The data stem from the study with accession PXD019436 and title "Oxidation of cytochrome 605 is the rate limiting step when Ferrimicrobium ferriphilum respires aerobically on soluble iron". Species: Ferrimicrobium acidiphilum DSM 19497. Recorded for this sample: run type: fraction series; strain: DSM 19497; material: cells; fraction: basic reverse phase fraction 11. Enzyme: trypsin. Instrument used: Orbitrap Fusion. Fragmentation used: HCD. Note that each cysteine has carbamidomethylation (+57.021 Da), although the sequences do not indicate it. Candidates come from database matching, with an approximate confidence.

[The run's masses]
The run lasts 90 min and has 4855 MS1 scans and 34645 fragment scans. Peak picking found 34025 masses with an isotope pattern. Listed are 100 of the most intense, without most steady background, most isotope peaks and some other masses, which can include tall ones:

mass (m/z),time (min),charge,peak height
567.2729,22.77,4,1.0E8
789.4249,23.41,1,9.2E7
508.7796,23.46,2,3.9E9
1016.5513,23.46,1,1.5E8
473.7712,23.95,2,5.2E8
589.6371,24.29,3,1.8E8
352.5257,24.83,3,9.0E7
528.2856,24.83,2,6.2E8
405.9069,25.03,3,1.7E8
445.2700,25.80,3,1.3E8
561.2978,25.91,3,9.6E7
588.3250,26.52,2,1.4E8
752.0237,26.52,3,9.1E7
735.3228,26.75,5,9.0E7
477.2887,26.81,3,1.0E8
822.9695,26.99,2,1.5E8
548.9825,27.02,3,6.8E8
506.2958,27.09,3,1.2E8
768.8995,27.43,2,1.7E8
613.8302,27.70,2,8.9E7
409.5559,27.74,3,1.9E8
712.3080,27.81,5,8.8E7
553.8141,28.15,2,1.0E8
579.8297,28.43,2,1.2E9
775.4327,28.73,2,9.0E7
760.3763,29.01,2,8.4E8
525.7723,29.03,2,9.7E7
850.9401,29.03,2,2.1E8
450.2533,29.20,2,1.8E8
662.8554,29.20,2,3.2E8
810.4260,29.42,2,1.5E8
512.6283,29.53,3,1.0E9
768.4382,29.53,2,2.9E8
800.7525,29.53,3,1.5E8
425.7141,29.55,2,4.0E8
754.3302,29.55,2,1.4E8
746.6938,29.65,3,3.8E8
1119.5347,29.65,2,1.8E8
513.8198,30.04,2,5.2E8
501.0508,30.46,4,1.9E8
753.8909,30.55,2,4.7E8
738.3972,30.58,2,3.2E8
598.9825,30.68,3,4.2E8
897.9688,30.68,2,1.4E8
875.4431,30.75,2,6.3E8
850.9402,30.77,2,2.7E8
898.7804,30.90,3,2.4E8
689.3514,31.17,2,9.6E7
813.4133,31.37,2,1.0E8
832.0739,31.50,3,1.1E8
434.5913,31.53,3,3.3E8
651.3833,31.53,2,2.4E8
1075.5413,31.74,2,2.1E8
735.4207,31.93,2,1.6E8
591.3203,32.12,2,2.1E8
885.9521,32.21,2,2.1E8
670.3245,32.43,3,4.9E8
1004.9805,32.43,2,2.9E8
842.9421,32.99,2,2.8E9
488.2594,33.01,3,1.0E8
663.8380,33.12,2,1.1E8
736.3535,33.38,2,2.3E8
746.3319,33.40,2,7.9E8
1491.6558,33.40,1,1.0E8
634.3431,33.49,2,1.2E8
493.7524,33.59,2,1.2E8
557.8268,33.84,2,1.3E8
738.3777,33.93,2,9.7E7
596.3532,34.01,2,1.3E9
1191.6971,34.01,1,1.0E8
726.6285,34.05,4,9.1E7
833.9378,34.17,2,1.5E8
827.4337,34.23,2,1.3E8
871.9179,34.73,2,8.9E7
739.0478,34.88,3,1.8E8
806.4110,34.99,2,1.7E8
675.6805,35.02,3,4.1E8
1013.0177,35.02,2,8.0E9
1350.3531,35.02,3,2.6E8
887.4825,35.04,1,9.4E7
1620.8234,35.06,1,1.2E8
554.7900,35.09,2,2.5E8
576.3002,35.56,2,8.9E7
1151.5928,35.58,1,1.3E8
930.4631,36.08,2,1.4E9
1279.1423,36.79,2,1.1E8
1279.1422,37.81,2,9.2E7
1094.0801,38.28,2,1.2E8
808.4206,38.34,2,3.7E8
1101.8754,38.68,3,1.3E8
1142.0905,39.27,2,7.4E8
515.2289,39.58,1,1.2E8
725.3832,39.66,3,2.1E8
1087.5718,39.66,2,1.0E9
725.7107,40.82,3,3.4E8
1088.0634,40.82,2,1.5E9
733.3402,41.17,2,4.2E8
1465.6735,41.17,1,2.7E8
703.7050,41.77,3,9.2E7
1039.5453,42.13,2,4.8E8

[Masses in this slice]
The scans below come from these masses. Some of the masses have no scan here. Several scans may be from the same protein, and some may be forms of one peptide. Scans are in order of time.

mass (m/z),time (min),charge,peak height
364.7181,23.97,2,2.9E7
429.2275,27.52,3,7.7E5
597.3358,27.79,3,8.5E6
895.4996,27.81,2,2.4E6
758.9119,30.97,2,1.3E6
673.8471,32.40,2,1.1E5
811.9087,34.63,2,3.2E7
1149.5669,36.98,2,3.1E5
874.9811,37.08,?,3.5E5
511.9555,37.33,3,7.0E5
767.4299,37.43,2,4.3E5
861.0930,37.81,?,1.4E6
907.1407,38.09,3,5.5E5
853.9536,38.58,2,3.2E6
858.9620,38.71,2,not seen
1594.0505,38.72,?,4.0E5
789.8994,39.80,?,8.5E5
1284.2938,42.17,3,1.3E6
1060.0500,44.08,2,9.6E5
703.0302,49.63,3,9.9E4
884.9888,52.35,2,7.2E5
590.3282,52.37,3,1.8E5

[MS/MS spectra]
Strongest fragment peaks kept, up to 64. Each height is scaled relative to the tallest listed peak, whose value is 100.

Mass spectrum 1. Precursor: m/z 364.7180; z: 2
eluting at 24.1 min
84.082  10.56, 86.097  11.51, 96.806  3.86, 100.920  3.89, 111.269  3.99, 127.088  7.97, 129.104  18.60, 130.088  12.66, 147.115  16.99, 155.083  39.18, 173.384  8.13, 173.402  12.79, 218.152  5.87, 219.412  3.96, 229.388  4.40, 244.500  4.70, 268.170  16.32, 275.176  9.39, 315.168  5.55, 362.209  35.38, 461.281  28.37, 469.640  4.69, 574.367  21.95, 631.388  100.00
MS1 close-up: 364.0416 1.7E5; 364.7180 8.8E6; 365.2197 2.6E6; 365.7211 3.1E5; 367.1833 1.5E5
Fragment annotation: no assignments
Top hit: not identified

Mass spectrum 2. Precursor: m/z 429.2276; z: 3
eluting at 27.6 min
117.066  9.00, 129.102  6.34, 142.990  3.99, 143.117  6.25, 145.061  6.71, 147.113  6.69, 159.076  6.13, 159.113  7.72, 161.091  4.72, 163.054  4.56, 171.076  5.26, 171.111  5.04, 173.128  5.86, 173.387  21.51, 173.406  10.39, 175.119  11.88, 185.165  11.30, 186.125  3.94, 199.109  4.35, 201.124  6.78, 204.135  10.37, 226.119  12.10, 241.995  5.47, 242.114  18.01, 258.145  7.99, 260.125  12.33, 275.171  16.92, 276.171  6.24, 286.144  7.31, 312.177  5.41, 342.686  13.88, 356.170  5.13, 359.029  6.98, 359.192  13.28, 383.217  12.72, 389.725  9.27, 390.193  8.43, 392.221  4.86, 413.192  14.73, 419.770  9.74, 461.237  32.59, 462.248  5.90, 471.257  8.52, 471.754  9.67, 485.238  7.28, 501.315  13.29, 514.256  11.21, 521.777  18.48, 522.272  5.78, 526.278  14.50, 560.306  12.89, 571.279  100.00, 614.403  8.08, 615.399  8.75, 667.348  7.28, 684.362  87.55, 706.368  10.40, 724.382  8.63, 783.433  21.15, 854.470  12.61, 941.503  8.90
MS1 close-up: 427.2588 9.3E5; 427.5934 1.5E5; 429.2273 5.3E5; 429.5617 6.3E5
Fragment annotation: 117.066 a2 | 145.061 b2 | 159.076 internal-SA | 173.128 internal-VT-CO | 175.119 y1 | 201.124 internal-VT | 226.119 b3-H2O | 242.114 internal-TSA-H2O | 258.145 internal-SAV | 260.125 internal-TSA | 286.144 y5 2+ | 312.177 y2 | 342.686 y6 2+ | 359.192 internal-VTSA | 383.217 y3 | 392.221 y7 2+ | 462.248 y9-H2O 2+ | 471.257 y9 2+ | 485.238 b6-H2O | 514.256 y4 | 521.777 y10 2+ | 571.279 y5 | 667.348 y6-NH3 | 684.362 y6 | 783.433 y7 | 854.470 y8 | 941.503 y9
Top hit: GSVTSAVLGMAHR (prob. 99%)

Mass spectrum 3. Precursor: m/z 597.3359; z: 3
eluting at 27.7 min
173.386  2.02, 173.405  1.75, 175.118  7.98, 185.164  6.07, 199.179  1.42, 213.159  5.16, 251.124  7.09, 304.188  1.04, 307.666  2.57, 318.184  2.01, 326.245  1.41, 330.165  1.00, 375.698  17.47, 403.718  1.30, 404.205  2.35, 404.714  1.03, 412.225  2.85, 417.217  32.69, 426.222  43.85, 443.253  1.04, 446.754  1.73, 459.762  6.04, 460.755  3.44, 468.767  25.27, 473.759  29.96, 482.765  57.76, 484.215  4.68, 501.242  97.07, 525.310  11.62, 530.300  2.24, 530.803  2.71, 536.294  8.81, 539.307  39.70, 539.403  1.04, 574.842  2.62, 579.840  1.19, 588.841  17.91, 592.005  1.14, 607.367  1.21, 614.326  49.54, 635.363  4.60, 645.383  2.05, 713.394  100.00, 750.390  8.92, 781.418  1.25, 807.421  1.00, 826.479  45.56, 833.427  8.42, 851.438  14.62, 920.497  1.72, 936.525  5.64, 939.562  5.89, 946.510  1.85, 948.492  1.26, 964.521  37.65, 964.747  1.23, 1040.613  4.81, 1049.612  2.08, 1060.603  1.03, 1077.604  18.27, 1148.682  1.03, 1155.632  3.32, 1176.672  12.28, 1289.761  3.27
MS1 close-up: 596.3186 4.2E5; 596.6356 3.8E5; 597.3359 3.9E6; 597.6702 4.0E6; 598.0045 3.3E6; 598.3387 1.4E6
Fragment annotation: 175.118 y1 | 185.164 internal-IV-CO | 213.159 internal-IV | 251.124 y4 2+ | 307.666 y5 2+ | 318.184 b5 2+ | 326.245 internal-LIV | 330.165 internal-DTL | 375.698 b6 2+ | 417.217 b7-H2O 2+ | 426.222 b7 2+ | 443.253 internal-DTLI | 473.759 b8-H2O 2+ | 482.765 b8 2+ | 484.215 y4-NH3 | 501.242 y4 | 530.300 b9-H2O 2+ | 530.803 b9-H2O 2+ iso1 | 536.294 b4 | 539.307 b9 2+ | 579.840 b10-H2O 2+ | 588.841 b10 2+ | 607.367 a5 | 614.326 y5 | 635.363 b5 | 645.383 b11 2+ | 713.394 y6 | 750.390 b6 | 826.479 y7 | 833.427 b7-H2O | 851.438 b7 | 936.525 a8 | 939.562 y8 | 946.510 b8-H2O | 964.521 b8 | 1040.613 y9 | 1049.612 a9 | 1077.604 b9 | 1148.682 a10 | 1155.632 y10 | 1176.672 b10 | 1289.761 b11
Top hit: LREHVDTLIVIPNDR (prob. 99%)

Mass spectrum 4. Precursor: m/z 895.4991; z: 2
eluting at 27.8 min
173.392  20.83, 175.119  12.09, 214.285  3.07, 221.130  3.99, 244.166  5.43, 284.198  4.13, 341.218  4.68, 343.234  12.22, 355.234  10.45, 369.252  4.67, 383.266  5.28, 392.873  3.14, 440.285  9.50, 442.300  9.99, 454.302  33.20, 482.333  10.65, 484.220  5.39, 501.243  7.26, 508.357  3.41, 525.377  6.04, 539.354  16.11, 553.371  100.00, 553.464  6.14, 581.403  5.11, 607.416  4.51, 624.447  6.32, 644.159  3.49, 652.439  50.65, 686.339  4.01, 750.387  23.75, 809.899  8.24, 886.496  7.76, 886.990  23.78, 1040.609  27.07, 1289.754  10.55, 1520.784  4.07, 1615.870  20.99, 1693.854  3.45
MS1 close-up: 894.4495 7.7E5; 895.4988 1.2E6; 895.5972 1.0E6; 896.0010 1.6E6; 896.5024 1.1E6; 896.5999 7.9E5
Same neutral mass as scan 3, in a different charge state and at about the same time. The peaks in common include that scan's b6, b11, y1, y4 and y9.
Fragment annotation: 175.119 y1 | 484.220 y4-NH3 | 501.243 y4 | 750.387 b6 | 886.496 p-H2O 2+ | 886.990 p-NH3 2+ | 1040.609 y9 | 1289.754 b11 | 1520.784 y13 | 1615.870 b14
Top hit: LREHVDTLIVIPNDR (prob. 90%)

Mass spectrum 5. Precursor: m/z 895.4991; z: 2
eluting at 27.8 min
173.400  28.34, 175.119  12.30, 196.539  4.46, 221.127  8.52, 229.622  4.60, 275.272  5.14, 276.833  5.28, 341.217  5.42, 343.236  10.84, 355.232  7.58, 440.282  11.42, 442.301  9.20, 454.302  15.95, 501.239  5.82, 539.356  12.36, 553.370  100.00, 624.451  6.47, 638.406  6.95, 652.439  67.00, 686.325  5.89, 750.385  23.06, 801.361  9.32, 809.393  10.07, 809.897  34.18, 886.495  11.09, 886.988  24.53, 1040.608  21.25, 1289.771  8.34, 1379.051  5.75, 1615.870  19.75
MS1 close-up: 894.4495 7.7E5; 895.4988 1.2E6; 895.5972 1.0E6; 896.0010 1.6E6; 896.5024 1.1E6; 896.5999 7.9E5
Same precursor as scan 4 and at about the same time. Recurring here: that scan's b6, b11, b14, y1, y4 and y9.
Fragment annotation: 175.119 y1 | 501.239 y4 | 750.385 b6 | 886.495 p-H2O 2+ | 886.988 p-NH3 2+ | 1040.608 y9 | 1289.771 b11 | 1615.870 b14
Top hit: LREHVDTLIVIPNDR (prob. 60%)

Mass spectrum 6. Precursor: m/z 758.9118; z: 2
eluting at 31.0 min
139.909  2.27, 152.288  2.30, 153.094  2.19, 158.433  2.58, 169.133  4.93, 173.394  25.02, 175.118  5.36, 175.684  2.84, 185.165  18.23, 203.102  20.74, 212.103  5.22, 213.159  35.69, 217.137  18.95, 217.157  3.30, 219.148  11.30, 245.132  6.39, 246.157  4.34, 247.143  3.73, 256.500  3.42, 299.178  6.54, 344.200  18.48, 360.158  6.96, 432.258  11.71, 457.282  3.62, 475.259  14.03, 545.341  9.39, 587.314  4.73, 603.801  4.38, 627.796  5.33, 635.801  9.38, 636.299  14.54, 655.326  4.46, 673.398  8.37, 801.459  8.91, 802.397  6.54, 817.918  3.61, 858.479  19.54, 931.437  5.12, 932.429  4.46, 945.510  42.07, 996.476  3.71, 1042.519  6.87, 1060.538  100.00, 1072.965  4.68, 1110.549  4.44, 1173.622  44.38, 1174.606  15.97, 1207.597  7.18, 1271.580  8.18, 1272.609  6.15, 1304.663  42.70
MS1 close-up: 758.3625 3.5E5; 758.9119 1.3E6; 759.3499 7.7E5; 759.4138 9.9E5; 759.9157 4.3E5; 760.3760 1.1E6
Fragment annotation: 175.118 y1 | 185.165 a2 | 213.159 b2 | 217.137 internal-MI-CO | 245.132 internal-MI | 246.157 y2 | 344.200 b3 | 360.158 internal-MID | 432.258 y4 | 457.282 b4 | 545.341 y5 | 587.314 y11 2+ | 673.398 y6 | 801.459 y7 | 858.479 y8 | 945.510 y9 | 1042.519 y10-H2O | 1060.538 y10 | 1173.622 y11 | 1304.663 y12
Top hit: LVMIDSGQQLSVAR (prob. 99%)

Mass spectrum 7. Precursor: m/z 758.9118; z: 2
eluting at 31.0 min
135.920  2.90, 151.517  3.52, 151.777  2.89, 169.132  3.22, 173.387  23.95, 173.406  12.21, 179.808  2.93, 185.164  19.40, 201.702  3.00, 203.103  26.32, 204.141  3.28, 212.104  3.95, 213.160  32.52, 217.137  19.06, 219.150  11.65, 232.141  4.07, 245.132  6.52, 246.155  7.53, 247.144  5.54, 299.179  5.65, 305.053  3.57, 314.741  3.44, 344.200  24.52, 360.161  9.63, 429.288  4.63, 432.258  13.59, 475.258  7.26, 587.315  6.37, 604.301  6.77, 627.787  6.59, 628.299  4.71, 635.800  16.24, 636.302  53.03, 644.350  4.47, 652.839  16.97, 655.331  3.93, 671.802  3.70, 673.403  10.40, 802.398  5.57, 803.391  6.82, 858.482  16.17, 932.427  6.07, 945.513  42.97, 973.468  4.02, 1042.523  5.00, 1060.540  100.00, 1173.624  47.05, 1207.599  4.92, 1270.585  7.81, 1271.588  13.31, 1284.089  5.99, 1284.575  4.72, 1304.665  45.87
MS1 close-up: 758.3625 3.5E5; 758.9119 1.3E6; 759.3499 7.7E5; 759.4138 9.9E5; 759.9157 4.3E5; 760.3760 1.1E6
Same precursor as scan 6 and at about the same time. Shared peaks include that scan's y4, y6, y8, y9, y10, y11, y11 2+ and y12.
Fragment annotation: 185.164 a2 | 213.160 b2 | 217.137 internal-MI-CO | 245.132 internal-MI | 246.155 y2 | 344.200 b3 | 360.161 internal-MID | 432.258 y4 | 587.315 y11 2+ | 652.839 y12 2+ | 673.403 y6 | 858.482 y8 | 945.513 y9 | 1042.523 y10-H2O | 1060.540 y10 | 1173.624 y11 | 1304.665 y12
Top hit: LVMIDSGQQLSVAR (prob. 99%)

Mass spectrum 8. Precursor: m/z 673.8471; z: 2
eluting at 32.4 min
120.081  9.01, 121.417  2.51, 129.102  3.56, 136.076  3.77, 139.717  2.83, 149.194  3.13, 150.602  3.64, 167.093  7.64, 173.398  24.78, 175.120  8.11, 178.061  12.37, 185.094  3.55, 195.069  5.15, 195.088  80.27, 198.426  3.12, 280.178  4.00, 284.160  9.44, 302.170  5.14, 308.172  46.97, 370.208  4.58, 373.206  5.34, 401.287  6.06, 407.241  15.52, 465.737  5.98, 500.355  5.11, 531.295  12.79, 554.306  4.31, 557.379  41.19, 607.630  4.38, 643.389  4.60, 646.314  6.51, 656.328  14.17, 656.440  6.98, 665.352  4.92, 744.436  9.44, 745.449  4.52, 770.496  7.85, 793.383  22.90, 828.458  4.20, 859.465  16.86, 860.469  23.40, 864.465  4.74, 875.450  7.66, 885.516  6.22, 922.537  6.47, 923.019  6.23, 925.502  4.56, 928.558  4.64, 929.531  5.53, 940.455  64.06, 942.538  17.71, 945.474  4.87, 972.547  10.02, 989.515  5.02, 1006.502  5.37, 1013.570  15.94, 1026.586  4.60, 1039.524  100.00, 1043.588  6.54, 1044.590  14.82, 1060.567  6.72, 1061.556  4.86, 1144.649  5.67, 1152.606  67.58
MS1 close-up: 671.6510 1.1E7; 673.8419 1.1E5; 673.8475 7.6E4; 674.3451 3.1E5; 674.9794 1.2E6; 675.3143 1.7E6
Fragment annotation: 120.081 imm. F | 167.093 a2 | 175.120 y1 | 195.088 b2 | 280.178 a3 | 308.172 b3 | 407.241 b4 | 531.295 y4 | 554.306 b5 | 646.314 y5 | 793.383 y6 | 940.455 y7 | 1039.524 y8 | 1152.606 y9
Top hit: GHIVFFDELNR (prob. 99%)
Apparently also in the isolation window: TTVALDTIINQR/2 at m/z 672.88, with 302.170 b3 | 373.206 b4 | 643.389 y5 | 744.436 y6 | 859.465 y7 | 972.547 y8 | 1043.588 y9

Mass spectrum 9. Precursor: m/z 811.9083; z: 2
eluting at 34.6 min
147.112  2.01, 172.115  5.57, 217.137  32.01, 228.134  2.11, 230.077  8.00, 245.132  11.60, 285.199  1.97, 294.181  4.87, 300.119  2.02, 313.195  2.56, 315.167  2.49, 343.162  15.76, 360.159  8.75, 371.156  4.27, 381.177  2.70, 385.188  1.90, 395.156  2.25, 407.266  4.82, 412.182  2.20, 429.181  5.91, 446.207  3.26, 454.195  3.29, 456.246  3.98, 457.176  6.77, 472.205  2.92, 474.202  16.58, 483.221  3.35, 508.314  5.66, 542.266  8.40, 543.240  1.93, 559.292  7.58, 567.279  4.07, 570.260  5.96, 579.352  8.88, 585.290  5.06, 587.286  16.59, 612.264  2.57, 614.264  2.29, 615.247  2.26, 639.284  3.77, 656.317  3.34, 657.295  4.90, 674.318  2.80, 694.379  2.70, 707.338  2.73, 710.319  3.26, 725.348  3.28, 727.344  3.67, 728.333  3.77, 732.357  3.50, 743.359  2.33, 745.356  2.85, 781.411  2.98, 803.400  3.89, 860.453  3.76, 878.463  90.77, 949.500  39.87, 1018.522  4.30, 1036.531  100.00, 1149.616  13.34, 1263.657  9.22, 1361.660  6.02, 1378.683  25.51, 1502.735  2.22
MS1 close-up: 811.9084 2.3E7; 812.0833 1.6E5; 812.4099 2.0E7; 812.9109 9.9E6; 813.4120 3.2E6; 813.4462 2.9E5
Fragment annotation: 228.134 internal-GLG | 559.292 b11-H2O 2+ | 656.317 b7-H2O | 674.318 b7 | 727.344 b8-H2O | 745.356 b8 | 803.400 p-NH3 2+ | 860.453 y7-H2O | 878.463 y7 | 949.500 y8
Top hit: DM[+15.9949]AGLGLARPHSEPR (prob. 35%); else DM[+15.9949]AGLGLAPRHSEPR (prob. 20%)

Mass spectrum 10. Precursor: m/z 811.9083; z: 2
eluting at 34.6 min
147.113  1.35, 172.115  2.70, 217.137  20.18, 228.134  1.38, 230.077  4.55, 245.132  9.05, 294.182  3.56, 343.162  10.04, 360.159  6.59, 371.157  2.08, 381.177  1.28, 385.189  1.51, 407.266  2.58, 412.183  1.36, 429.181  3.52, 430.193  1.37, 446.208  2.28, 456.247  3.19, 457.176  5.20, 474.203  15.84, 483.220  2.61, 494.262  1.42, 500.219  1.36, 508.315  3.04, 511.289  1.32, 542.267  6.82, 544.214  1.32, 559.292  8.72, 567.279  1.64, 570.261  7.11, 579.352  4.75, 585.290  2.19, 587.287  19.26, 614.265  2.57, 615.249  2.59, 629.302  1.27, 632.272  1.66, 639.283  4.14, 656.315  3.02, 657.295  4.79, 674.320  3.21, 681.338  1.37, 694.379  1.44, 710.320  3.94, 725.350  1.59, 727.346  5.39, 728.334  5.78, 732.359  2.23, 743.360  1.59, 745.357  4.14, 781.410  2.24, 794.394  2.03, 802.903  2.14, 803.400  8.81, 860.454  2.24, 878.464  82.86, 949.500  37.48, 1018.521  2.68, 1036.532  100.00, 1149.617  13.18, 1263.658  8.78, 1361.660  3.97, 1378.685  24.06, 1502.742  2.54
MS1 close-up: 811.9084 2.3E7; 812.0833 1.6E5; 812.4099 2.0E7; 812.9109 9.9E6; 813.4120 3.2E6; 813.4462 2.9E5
Fragment annotation: 228.134 internal-GLG | 559.292 b11-H2O 2+ | 656.315 b7-H2O | 674.320 b7 | 727.346 b8-H2O | 745.357 b8 | 802.903 p-H2O 2+ | 803.400 p-NH3 2+ | 860.454 y7-H2O | 878.464 y7 | 949.500 y8
Top hit: DM[+15.9949]AGLGLARPHSEPR (prob. 30%); else DM[+15.9949]AGLGLAPRHSEPR (prob. 30%)

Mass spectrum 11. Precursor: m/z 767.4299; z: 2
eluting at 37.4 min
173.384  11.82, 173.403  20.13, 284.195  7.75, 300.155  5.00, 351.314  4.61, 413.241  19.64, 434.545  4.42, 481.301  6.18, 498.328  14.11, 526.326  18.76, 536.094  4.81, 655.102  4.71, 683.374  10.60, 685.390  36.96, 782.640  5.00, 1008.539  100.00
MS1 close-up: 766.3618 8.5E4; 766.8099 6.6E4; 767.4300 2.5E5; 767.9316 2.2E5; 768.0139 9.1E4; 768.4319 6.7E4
Fragment annotation: 284.195 internal-ALV | 300.155 internal-IDA | 413.241 b4 | 498.328 a5 | 526.326 b5 | 1008.539 y9
Top hit: IIDALVTLAQEKGY (prob. 60%)

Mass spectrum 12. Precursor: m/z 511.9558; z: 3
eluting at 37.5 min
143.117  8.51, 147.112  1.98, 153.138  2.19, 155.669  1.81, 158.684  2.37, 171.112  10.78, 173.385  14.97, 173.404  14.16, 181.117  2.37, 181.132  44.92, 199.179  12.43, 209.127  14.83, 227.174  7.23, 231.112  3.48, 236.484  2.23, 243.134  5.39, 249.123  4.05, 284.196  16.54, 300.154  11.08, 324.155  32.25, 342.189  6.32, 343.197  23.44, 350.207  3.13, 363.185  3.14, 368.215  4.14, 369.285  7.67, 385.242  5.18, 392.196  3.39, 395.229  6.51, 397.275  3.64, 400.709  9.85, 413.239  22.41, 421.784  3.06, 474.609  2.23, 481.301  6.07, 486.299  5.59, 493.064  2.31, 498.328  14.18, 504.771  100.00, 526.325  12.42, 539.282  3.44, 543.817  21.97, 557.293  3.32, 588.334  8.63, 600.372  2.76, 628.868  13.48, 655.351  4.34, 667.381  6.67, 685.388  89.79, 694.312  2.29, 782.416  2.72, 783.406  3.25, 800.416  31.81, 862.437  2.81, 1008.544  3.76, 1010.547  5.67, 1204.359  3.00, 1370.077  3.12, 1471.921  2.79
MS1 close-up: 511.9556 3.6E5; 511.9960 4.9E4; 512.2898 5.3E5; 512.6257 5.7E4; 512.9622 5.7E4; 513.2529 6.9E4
Fragment annotation: 199.179 a2 | 227.174 b2 | 300.154 internal-IDA | 385.242 a4 | 395.229 b4-H2O | 413.239 b4 | 498.328 a5 | 504.771 y9 2+ | 526.325 b5 | 1008.544 y9
Top hit: IIDALVTLAQEKGY (prob. 60%)
Apparently also in the isolation window: LLGLEPIDPPKSEK/3 at m/z 512.63, with 147.112 y1 | 284.196 b3 | 363.185 y3 | 588.334 y5 | 685.388 y6 | 800.416 y7 | 1010.547 y9

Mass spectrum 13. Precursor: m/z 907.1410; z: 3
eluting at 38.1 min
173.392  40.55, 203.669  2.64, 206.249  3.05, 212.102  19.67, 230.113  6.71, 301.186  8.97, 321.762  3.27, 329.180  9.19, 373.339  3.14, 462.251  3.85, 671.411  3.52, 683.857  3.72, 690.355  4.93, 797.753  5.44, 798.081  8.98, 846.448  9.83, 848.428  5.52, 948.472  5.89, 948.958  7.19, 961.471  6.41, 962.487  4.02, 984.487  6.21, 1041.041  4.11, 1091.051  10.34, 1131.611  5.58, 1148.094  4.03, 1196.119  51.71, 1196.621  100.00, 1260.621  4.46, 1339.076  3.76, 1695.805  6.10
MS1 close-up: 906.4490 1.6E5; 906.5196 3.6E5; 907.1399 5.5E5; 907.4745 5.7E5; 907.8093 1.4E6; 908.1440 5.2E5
Fragment annotation: 212.102 b3-H2O | 230.113 b3 | 301.186 a4 | 329.180 b4 | 462.251 y4 | 690.355 y6 | 846.448 y8 | 948.472 y18 2+ | 961.471 y9 | 1091.051 y21 2+ | 1196.119 y23 2+ | 1196.621 y23 2+ iso1 | 1260.621 y12
Top hit: GTAVPITLASNPSHLEAVDGVVEGMVR (prob. 90%)

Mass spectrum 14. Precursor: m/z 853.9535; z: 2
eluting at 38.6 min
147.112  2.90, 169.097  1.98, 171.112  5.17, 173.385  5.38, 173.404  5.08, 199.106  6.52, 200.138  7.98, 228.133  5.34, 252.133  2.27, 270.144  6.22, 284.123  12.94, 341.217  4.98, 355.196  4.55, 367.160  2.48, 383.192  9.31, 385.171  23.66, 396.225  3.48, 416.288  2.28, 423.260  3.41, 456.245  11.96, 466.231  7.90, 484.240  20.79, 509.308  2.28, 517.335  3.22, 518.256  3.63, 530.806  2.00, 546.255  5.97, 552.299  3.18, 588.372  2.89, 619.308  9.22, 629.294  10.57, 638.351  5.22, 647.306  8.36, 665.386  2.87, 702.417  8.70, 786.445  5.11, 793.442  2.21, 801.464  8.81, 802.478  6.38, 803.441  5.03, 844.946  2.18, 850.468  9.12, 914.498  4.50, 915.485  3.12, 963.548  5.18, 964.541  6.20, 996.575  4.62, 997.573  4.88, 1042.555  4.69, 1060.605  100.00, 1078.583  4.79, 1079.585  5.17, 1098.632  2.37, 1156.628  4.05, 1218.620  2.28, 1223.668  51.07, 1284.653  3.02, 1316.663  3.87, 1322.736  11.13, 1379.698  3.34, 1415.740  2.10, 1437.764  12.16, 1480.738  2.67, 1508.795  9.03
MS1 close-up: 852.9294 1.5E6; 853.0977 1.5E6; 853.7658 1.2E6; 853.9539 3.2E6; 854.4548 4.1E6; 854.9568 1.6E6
Fragment annotation: 147.112 y1 | 169.097 internal-PA | 171.112 a2 | 199.106 b2 | 252.133 b3-H2O | 270.144 b3 | 284.123 internal-PAD | 367.160 b4-H2O | 383.192 internal-PADV | 385.171 b4 | 396.225 internal-PLGQ | 423.260 y3 | 456.245 a5 | 466.231 b5-H2O | 484.240 b5 | 509.308 internal-PLGQL | 530.806 y9 2+ | 546.255 internal-PADVY | 552.299 y4 | 619.308 a6 | 629.294 b6-H2O | 638.351 internal-PLGQLE | 647.306 b6 | 665.386 y5 | 793.442 y6 | 844.946 p-H2O 2+ | 850.468 y7 | 963.548 y8 | 1060.605 y9 | 1223.668 y10 | 1284.653 b12 | 1322.736 y11 | 1437.764 y12 | 1508.795 y13
Top hit: TPADVYPLGQLEYLK (prob. 99%)

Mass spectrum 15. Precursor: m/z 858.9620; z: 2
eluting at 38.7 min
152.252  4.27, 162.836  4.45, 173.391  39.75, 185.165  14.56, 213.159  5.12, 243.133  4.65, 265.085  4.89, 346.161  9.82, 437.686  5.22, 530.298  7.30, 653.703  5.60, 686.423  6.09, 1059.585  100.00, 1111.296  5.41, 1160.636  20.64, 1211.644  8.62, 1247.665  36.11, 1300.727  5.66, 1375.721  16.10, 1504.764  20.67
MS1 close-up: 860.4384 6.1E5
Fragment annotation: 185.165 a2 | 213.159 b2 | 243.133 internal-IE | 530.298 y9 2+ | 686.423 y6 | 1059.585 y9 | 1160.636 y10 | 1247.665 y11 | 1375.721 y13 | 1504.764 y14
Top hit: VIEGASTPFEVAEVLR (prob. 90%)

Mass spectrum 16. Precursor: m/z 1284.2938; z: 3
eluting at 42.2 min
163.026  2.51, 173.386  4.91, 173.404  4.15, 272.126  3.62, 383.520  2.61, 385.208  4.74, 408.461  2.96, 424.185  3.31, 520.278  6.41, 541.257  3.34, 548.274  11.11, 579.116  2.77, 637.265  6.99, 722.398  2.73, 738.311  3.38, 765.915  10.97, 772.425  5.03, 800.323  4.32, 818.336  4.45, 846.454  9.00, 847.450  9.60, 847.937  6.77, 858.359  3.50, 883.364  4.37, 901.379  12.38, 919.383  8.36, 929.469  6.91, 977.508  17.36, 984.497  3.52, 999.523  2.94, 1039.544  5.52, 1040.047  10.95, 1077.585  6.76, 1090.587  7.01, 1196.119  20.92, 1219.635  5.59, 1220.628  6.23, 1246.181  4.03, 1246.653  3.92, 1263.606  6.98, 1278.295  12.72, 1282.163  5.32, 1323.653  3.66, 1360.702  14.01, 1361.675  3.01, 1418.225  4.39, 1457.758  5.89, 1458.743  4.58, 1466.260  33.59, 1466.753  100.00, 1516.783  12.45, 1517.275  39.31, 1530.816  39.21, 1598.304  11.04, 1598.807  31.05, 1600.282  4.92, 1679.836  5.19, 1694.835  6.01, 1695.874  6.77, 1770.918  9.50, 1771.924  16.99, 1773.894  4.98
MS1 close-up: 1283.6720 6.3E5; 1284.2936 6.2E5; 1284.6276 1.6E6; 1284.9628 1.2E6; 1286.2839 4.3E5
Fragment annotation: 272.126 internal-VDG | 385.208 internal-GVVE | 637.265 b6-H2O | 800.323 b7-H2O | 818.336 b7 | 846.454 y8 | 847.450 y8 iso1 | 847.937 y16 2+ | 901.379 b8-H2O | 919.383 b8 | 1196.119 y23 2+ | 1278.295 p-NH3 3+ | 1457.758 y29-NH3 2+ | 1466.260 y29 2+ | 1466.753 y29 2+ iso1 | 1516.783 y30 2+ | 1517.275 y30 2+ iso1 | 1598.304 y31 2+ | 1598.807 y31 2+ iso1 | 1679.836 y32 2+ | 1694.835 y16
Top hit: GFEGTYYTPDGTAVPITLASNPSHLEAVDGVVEGMVR with an M+1 precursor (prob. 60%)

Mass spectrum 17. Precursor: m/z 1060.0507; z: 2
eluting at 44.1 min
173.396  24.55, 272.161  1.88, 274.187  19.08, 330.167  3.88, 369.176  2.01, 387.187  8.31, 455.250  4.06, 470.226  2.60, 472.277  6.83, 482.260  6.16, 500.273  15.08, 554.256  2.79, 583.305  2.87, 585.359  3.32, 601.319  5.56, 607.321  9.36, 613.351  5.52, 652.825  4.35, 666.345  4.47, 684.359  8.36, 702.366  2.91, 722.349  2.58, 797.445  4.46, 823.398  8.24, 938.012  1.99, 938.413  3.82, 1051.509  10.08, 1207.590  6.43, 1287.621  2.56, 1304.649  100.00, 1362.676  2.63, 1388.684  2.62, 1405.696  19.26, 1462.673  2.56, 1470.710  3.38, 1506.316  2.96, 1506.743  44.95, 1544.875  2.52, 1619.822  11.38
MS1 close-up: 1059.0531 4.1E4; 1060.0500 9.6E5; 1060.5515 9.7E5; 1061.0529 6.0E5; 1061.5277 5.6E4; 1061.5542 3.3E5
Fragment annotation: 272.161 b3 | 274.187 y2 | 330.167 internal-ITD | 369.176 b4-H2O | 387.187 b4 | 472.277 a5 | 482.260 b5-H2O | 500.273 b5 | 583.305 internal-PGVIN[+0.9840]T | 585.359 a6 | 607.321 y5 | 613.351 b6 | 652.825 y12 2+ | 722.349 y6 | 797.445 b8-H2O | 823.398 y7 | 938.413 y8 | 1051.509 y9 | 1207.590 y11 | 1287.621 y12-NH3 | 1304.649 y12 | 1388.684 y13-NH3 | 1405.696 y13 | 1506.743 y14 | 1619.822 y15
Top hit: GITDLITTPGVIN[+0.9840]TDFADVR (prob. 99%)

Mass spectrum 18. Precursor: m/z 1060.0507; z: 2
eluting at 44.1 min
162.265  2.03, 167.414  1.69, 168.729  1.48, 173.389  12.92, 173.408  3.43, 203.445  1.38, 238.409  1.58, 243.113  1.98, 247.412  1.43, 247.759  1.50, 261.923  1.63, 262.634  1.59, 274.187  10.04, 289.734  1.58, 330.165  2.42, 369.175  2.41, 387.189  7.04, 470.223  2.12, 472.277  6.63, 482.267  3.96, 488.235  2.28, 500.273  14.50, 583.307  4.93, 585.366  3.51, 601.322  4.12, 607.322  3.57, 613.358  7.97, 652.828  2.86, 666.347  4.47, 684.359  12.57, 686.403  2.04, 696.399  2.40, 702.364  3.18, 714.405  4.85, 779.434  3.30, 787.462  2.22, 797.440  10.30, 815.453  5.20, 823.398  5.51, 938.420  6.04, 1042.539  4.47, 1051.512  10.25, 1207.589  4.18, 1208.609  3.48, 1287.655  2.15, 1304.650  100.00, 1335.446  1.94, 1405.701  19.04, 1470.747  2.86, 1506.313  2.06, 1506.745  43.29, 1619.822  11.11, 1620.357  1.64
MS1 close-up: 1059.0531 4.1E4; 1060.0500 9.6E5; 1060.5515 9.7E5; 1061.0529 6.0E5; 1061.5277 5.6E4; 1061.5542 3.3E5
The same precursor as scan 17 and at about the same time. Recurring here: that scan's y8, y9, y11, y12, y12 2+, y13, y14 and y15.
Fragment annotation: 274.187 y2 | 330.165 internal-ITD | 369.175 b4-H2O | 387.189 b4 | 472.277 a5 | 482.267 b5-H2O | 500.273 b5 | 583.307 internal-PGVIN[+0.9840]T | 585.366 a6 | 607.322 y5 | 613.358 b6 | 652.828 y12 2+ | 696.399 b7-H2O | 714.405 b7 | 787.462 a8 | 797.440 b8-H2O | 815.453 b8 | 823.398 y7 | 938.420 y8 | 1051.512 y9 | 1207.589 y11 | 1304.650 y12 | 1405.701 y13 | 1506.745 y14 | 1619.822 y15
Top hit: GITDLITTPGVIN[+0.9840]TDFADVR (prob. 99%)

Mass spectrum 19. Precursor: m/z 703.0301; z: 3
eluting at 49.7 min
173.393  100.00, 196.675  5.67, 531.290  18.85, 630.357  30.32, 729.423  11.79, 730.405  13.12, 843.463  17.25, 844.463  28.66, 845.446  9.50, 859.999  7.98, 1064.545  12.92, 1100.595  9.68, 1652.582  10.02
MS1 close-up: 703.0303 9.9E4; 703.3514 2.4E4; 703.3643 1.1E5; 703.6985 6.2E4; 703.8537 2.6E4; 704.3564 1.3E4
Fragment annotation: 531.290 y5 | 630.357 y6 | 729.423 y7 | 843.463 b7 | 844.463 y8 | 1064.545 y10
Top hit: DLKEMLIAEGYDVVADLGR (prob. 90%)

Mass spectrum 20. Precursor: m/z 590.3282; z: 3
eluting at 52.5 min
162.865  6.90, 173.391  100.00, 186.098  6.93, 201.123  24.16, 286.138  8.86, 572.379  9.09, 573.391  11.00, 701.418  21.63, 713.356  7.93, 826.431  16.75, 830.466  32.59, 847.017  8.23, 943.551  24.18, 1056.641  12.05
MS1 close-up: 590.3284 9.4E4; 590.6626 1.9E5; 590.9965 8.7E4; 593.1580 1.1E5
Fragment annotation: 201.123 a2 | 286.138 b3 | 572.379 y6 | 701.418 y7 | 713.356 b7 | 826.431 b8 | 830.466 y8 | 943.551 y9 | 1056.641 y10
Top hit: DLGIGEQLLEEAIAVAK (prob. 90%)

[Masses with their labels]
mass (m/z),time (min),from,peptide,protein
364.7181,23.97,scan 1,unassigned,-
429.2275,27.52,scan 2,GSVTSAVLGMAHR,kgd
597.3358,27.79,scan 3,LREHVDTLIVIPNDR,ftsZ
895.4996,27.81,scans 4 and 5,LREHVDTLIVIPNDR,ftsZ
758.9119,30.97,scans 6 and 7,LVMIDSGQQLSVAR,gloB2
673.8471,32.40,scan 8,GHIVFFDELNR,gloB2
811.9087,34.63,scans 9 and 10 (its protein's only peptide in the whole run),DM[+15.9949]AGLGLARPHSEPR (only a guess),"mshC, if the peptide is right (rests on one peptide)"
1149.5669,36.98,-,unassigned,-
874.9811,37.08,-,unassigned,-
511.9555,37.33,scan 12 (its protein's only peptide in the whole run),IIDALVTLAQEKGY (uncertain),"cycY, if the peptide is right (rests on one peptide)"
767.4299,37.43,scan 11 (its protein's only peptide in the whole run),IIDALVTLAQEKGY (uncertain),"cycY, if the peptide is right (rests on one peptide)"
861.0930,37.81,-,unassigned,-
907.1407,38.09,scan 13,GTAVPITLASNPSHLEAVDGVVEGMVR,kgd
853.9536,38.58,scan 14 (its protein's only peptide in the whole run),TPADVYPLGQLEYLK,benC (rests on one peptide)
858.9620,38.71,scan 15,VIEGASTPFEVAEVLR,gloB2
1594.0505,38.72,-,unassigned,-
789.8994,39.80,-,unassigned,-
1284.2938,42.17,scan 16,GFEGTYYTPDGTAVPITLASNPSHLEAVDGVVEGMVR with an M+1 precursor (uncertain),"kgd, if the peptide is right"
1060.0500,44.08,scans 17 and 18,GITDLITTPGVIN[+0.9840]TDFADVR,ftsZ
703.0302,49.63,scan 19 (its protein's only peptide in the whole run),DLKEMLIAEGYDVVADLGR,pdtaR (rests on one peptide)
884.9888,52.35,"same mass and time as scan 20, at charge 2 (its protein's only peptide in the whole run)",DLGIGEQLLEEAIAVAK,Acetyltransferase (GNAT) family protein (A0A0D8FXL3) (rests on one peptide)
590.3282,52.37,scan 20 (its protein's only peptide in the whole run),DLGIGEQLLEEAIAVAK,Acetyltransferase (GNAT) family protein (A0A0D8FXL3) (rests on one peptide)

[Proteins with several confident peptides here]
- Scans 2 and 13: 2 peptides of Multifunctional 2-oxoglutarate metabolism enzyme (kgd, A0A0D8FS52). These scans cover residues 591-603 and 654-680 of its 1289 residues. Scan 16 may belong here too.
- Scans 3, 4, 17 and 18: 2 peptides of Cell division protein FtsZ (ftsZ, A0A0D8FTN2). These scans cover residues 151-165 and 193-212 of its 370 residues. Scan 5 may belong here too.
- Scans 6, 7, 8 and 15: 3 peptides of Hydroxyacylglutathione hydrolase (gloB2, A0A0D8FVA7). These scans cover residues 49-62, 190-200 and 278-293 of its 344 residues.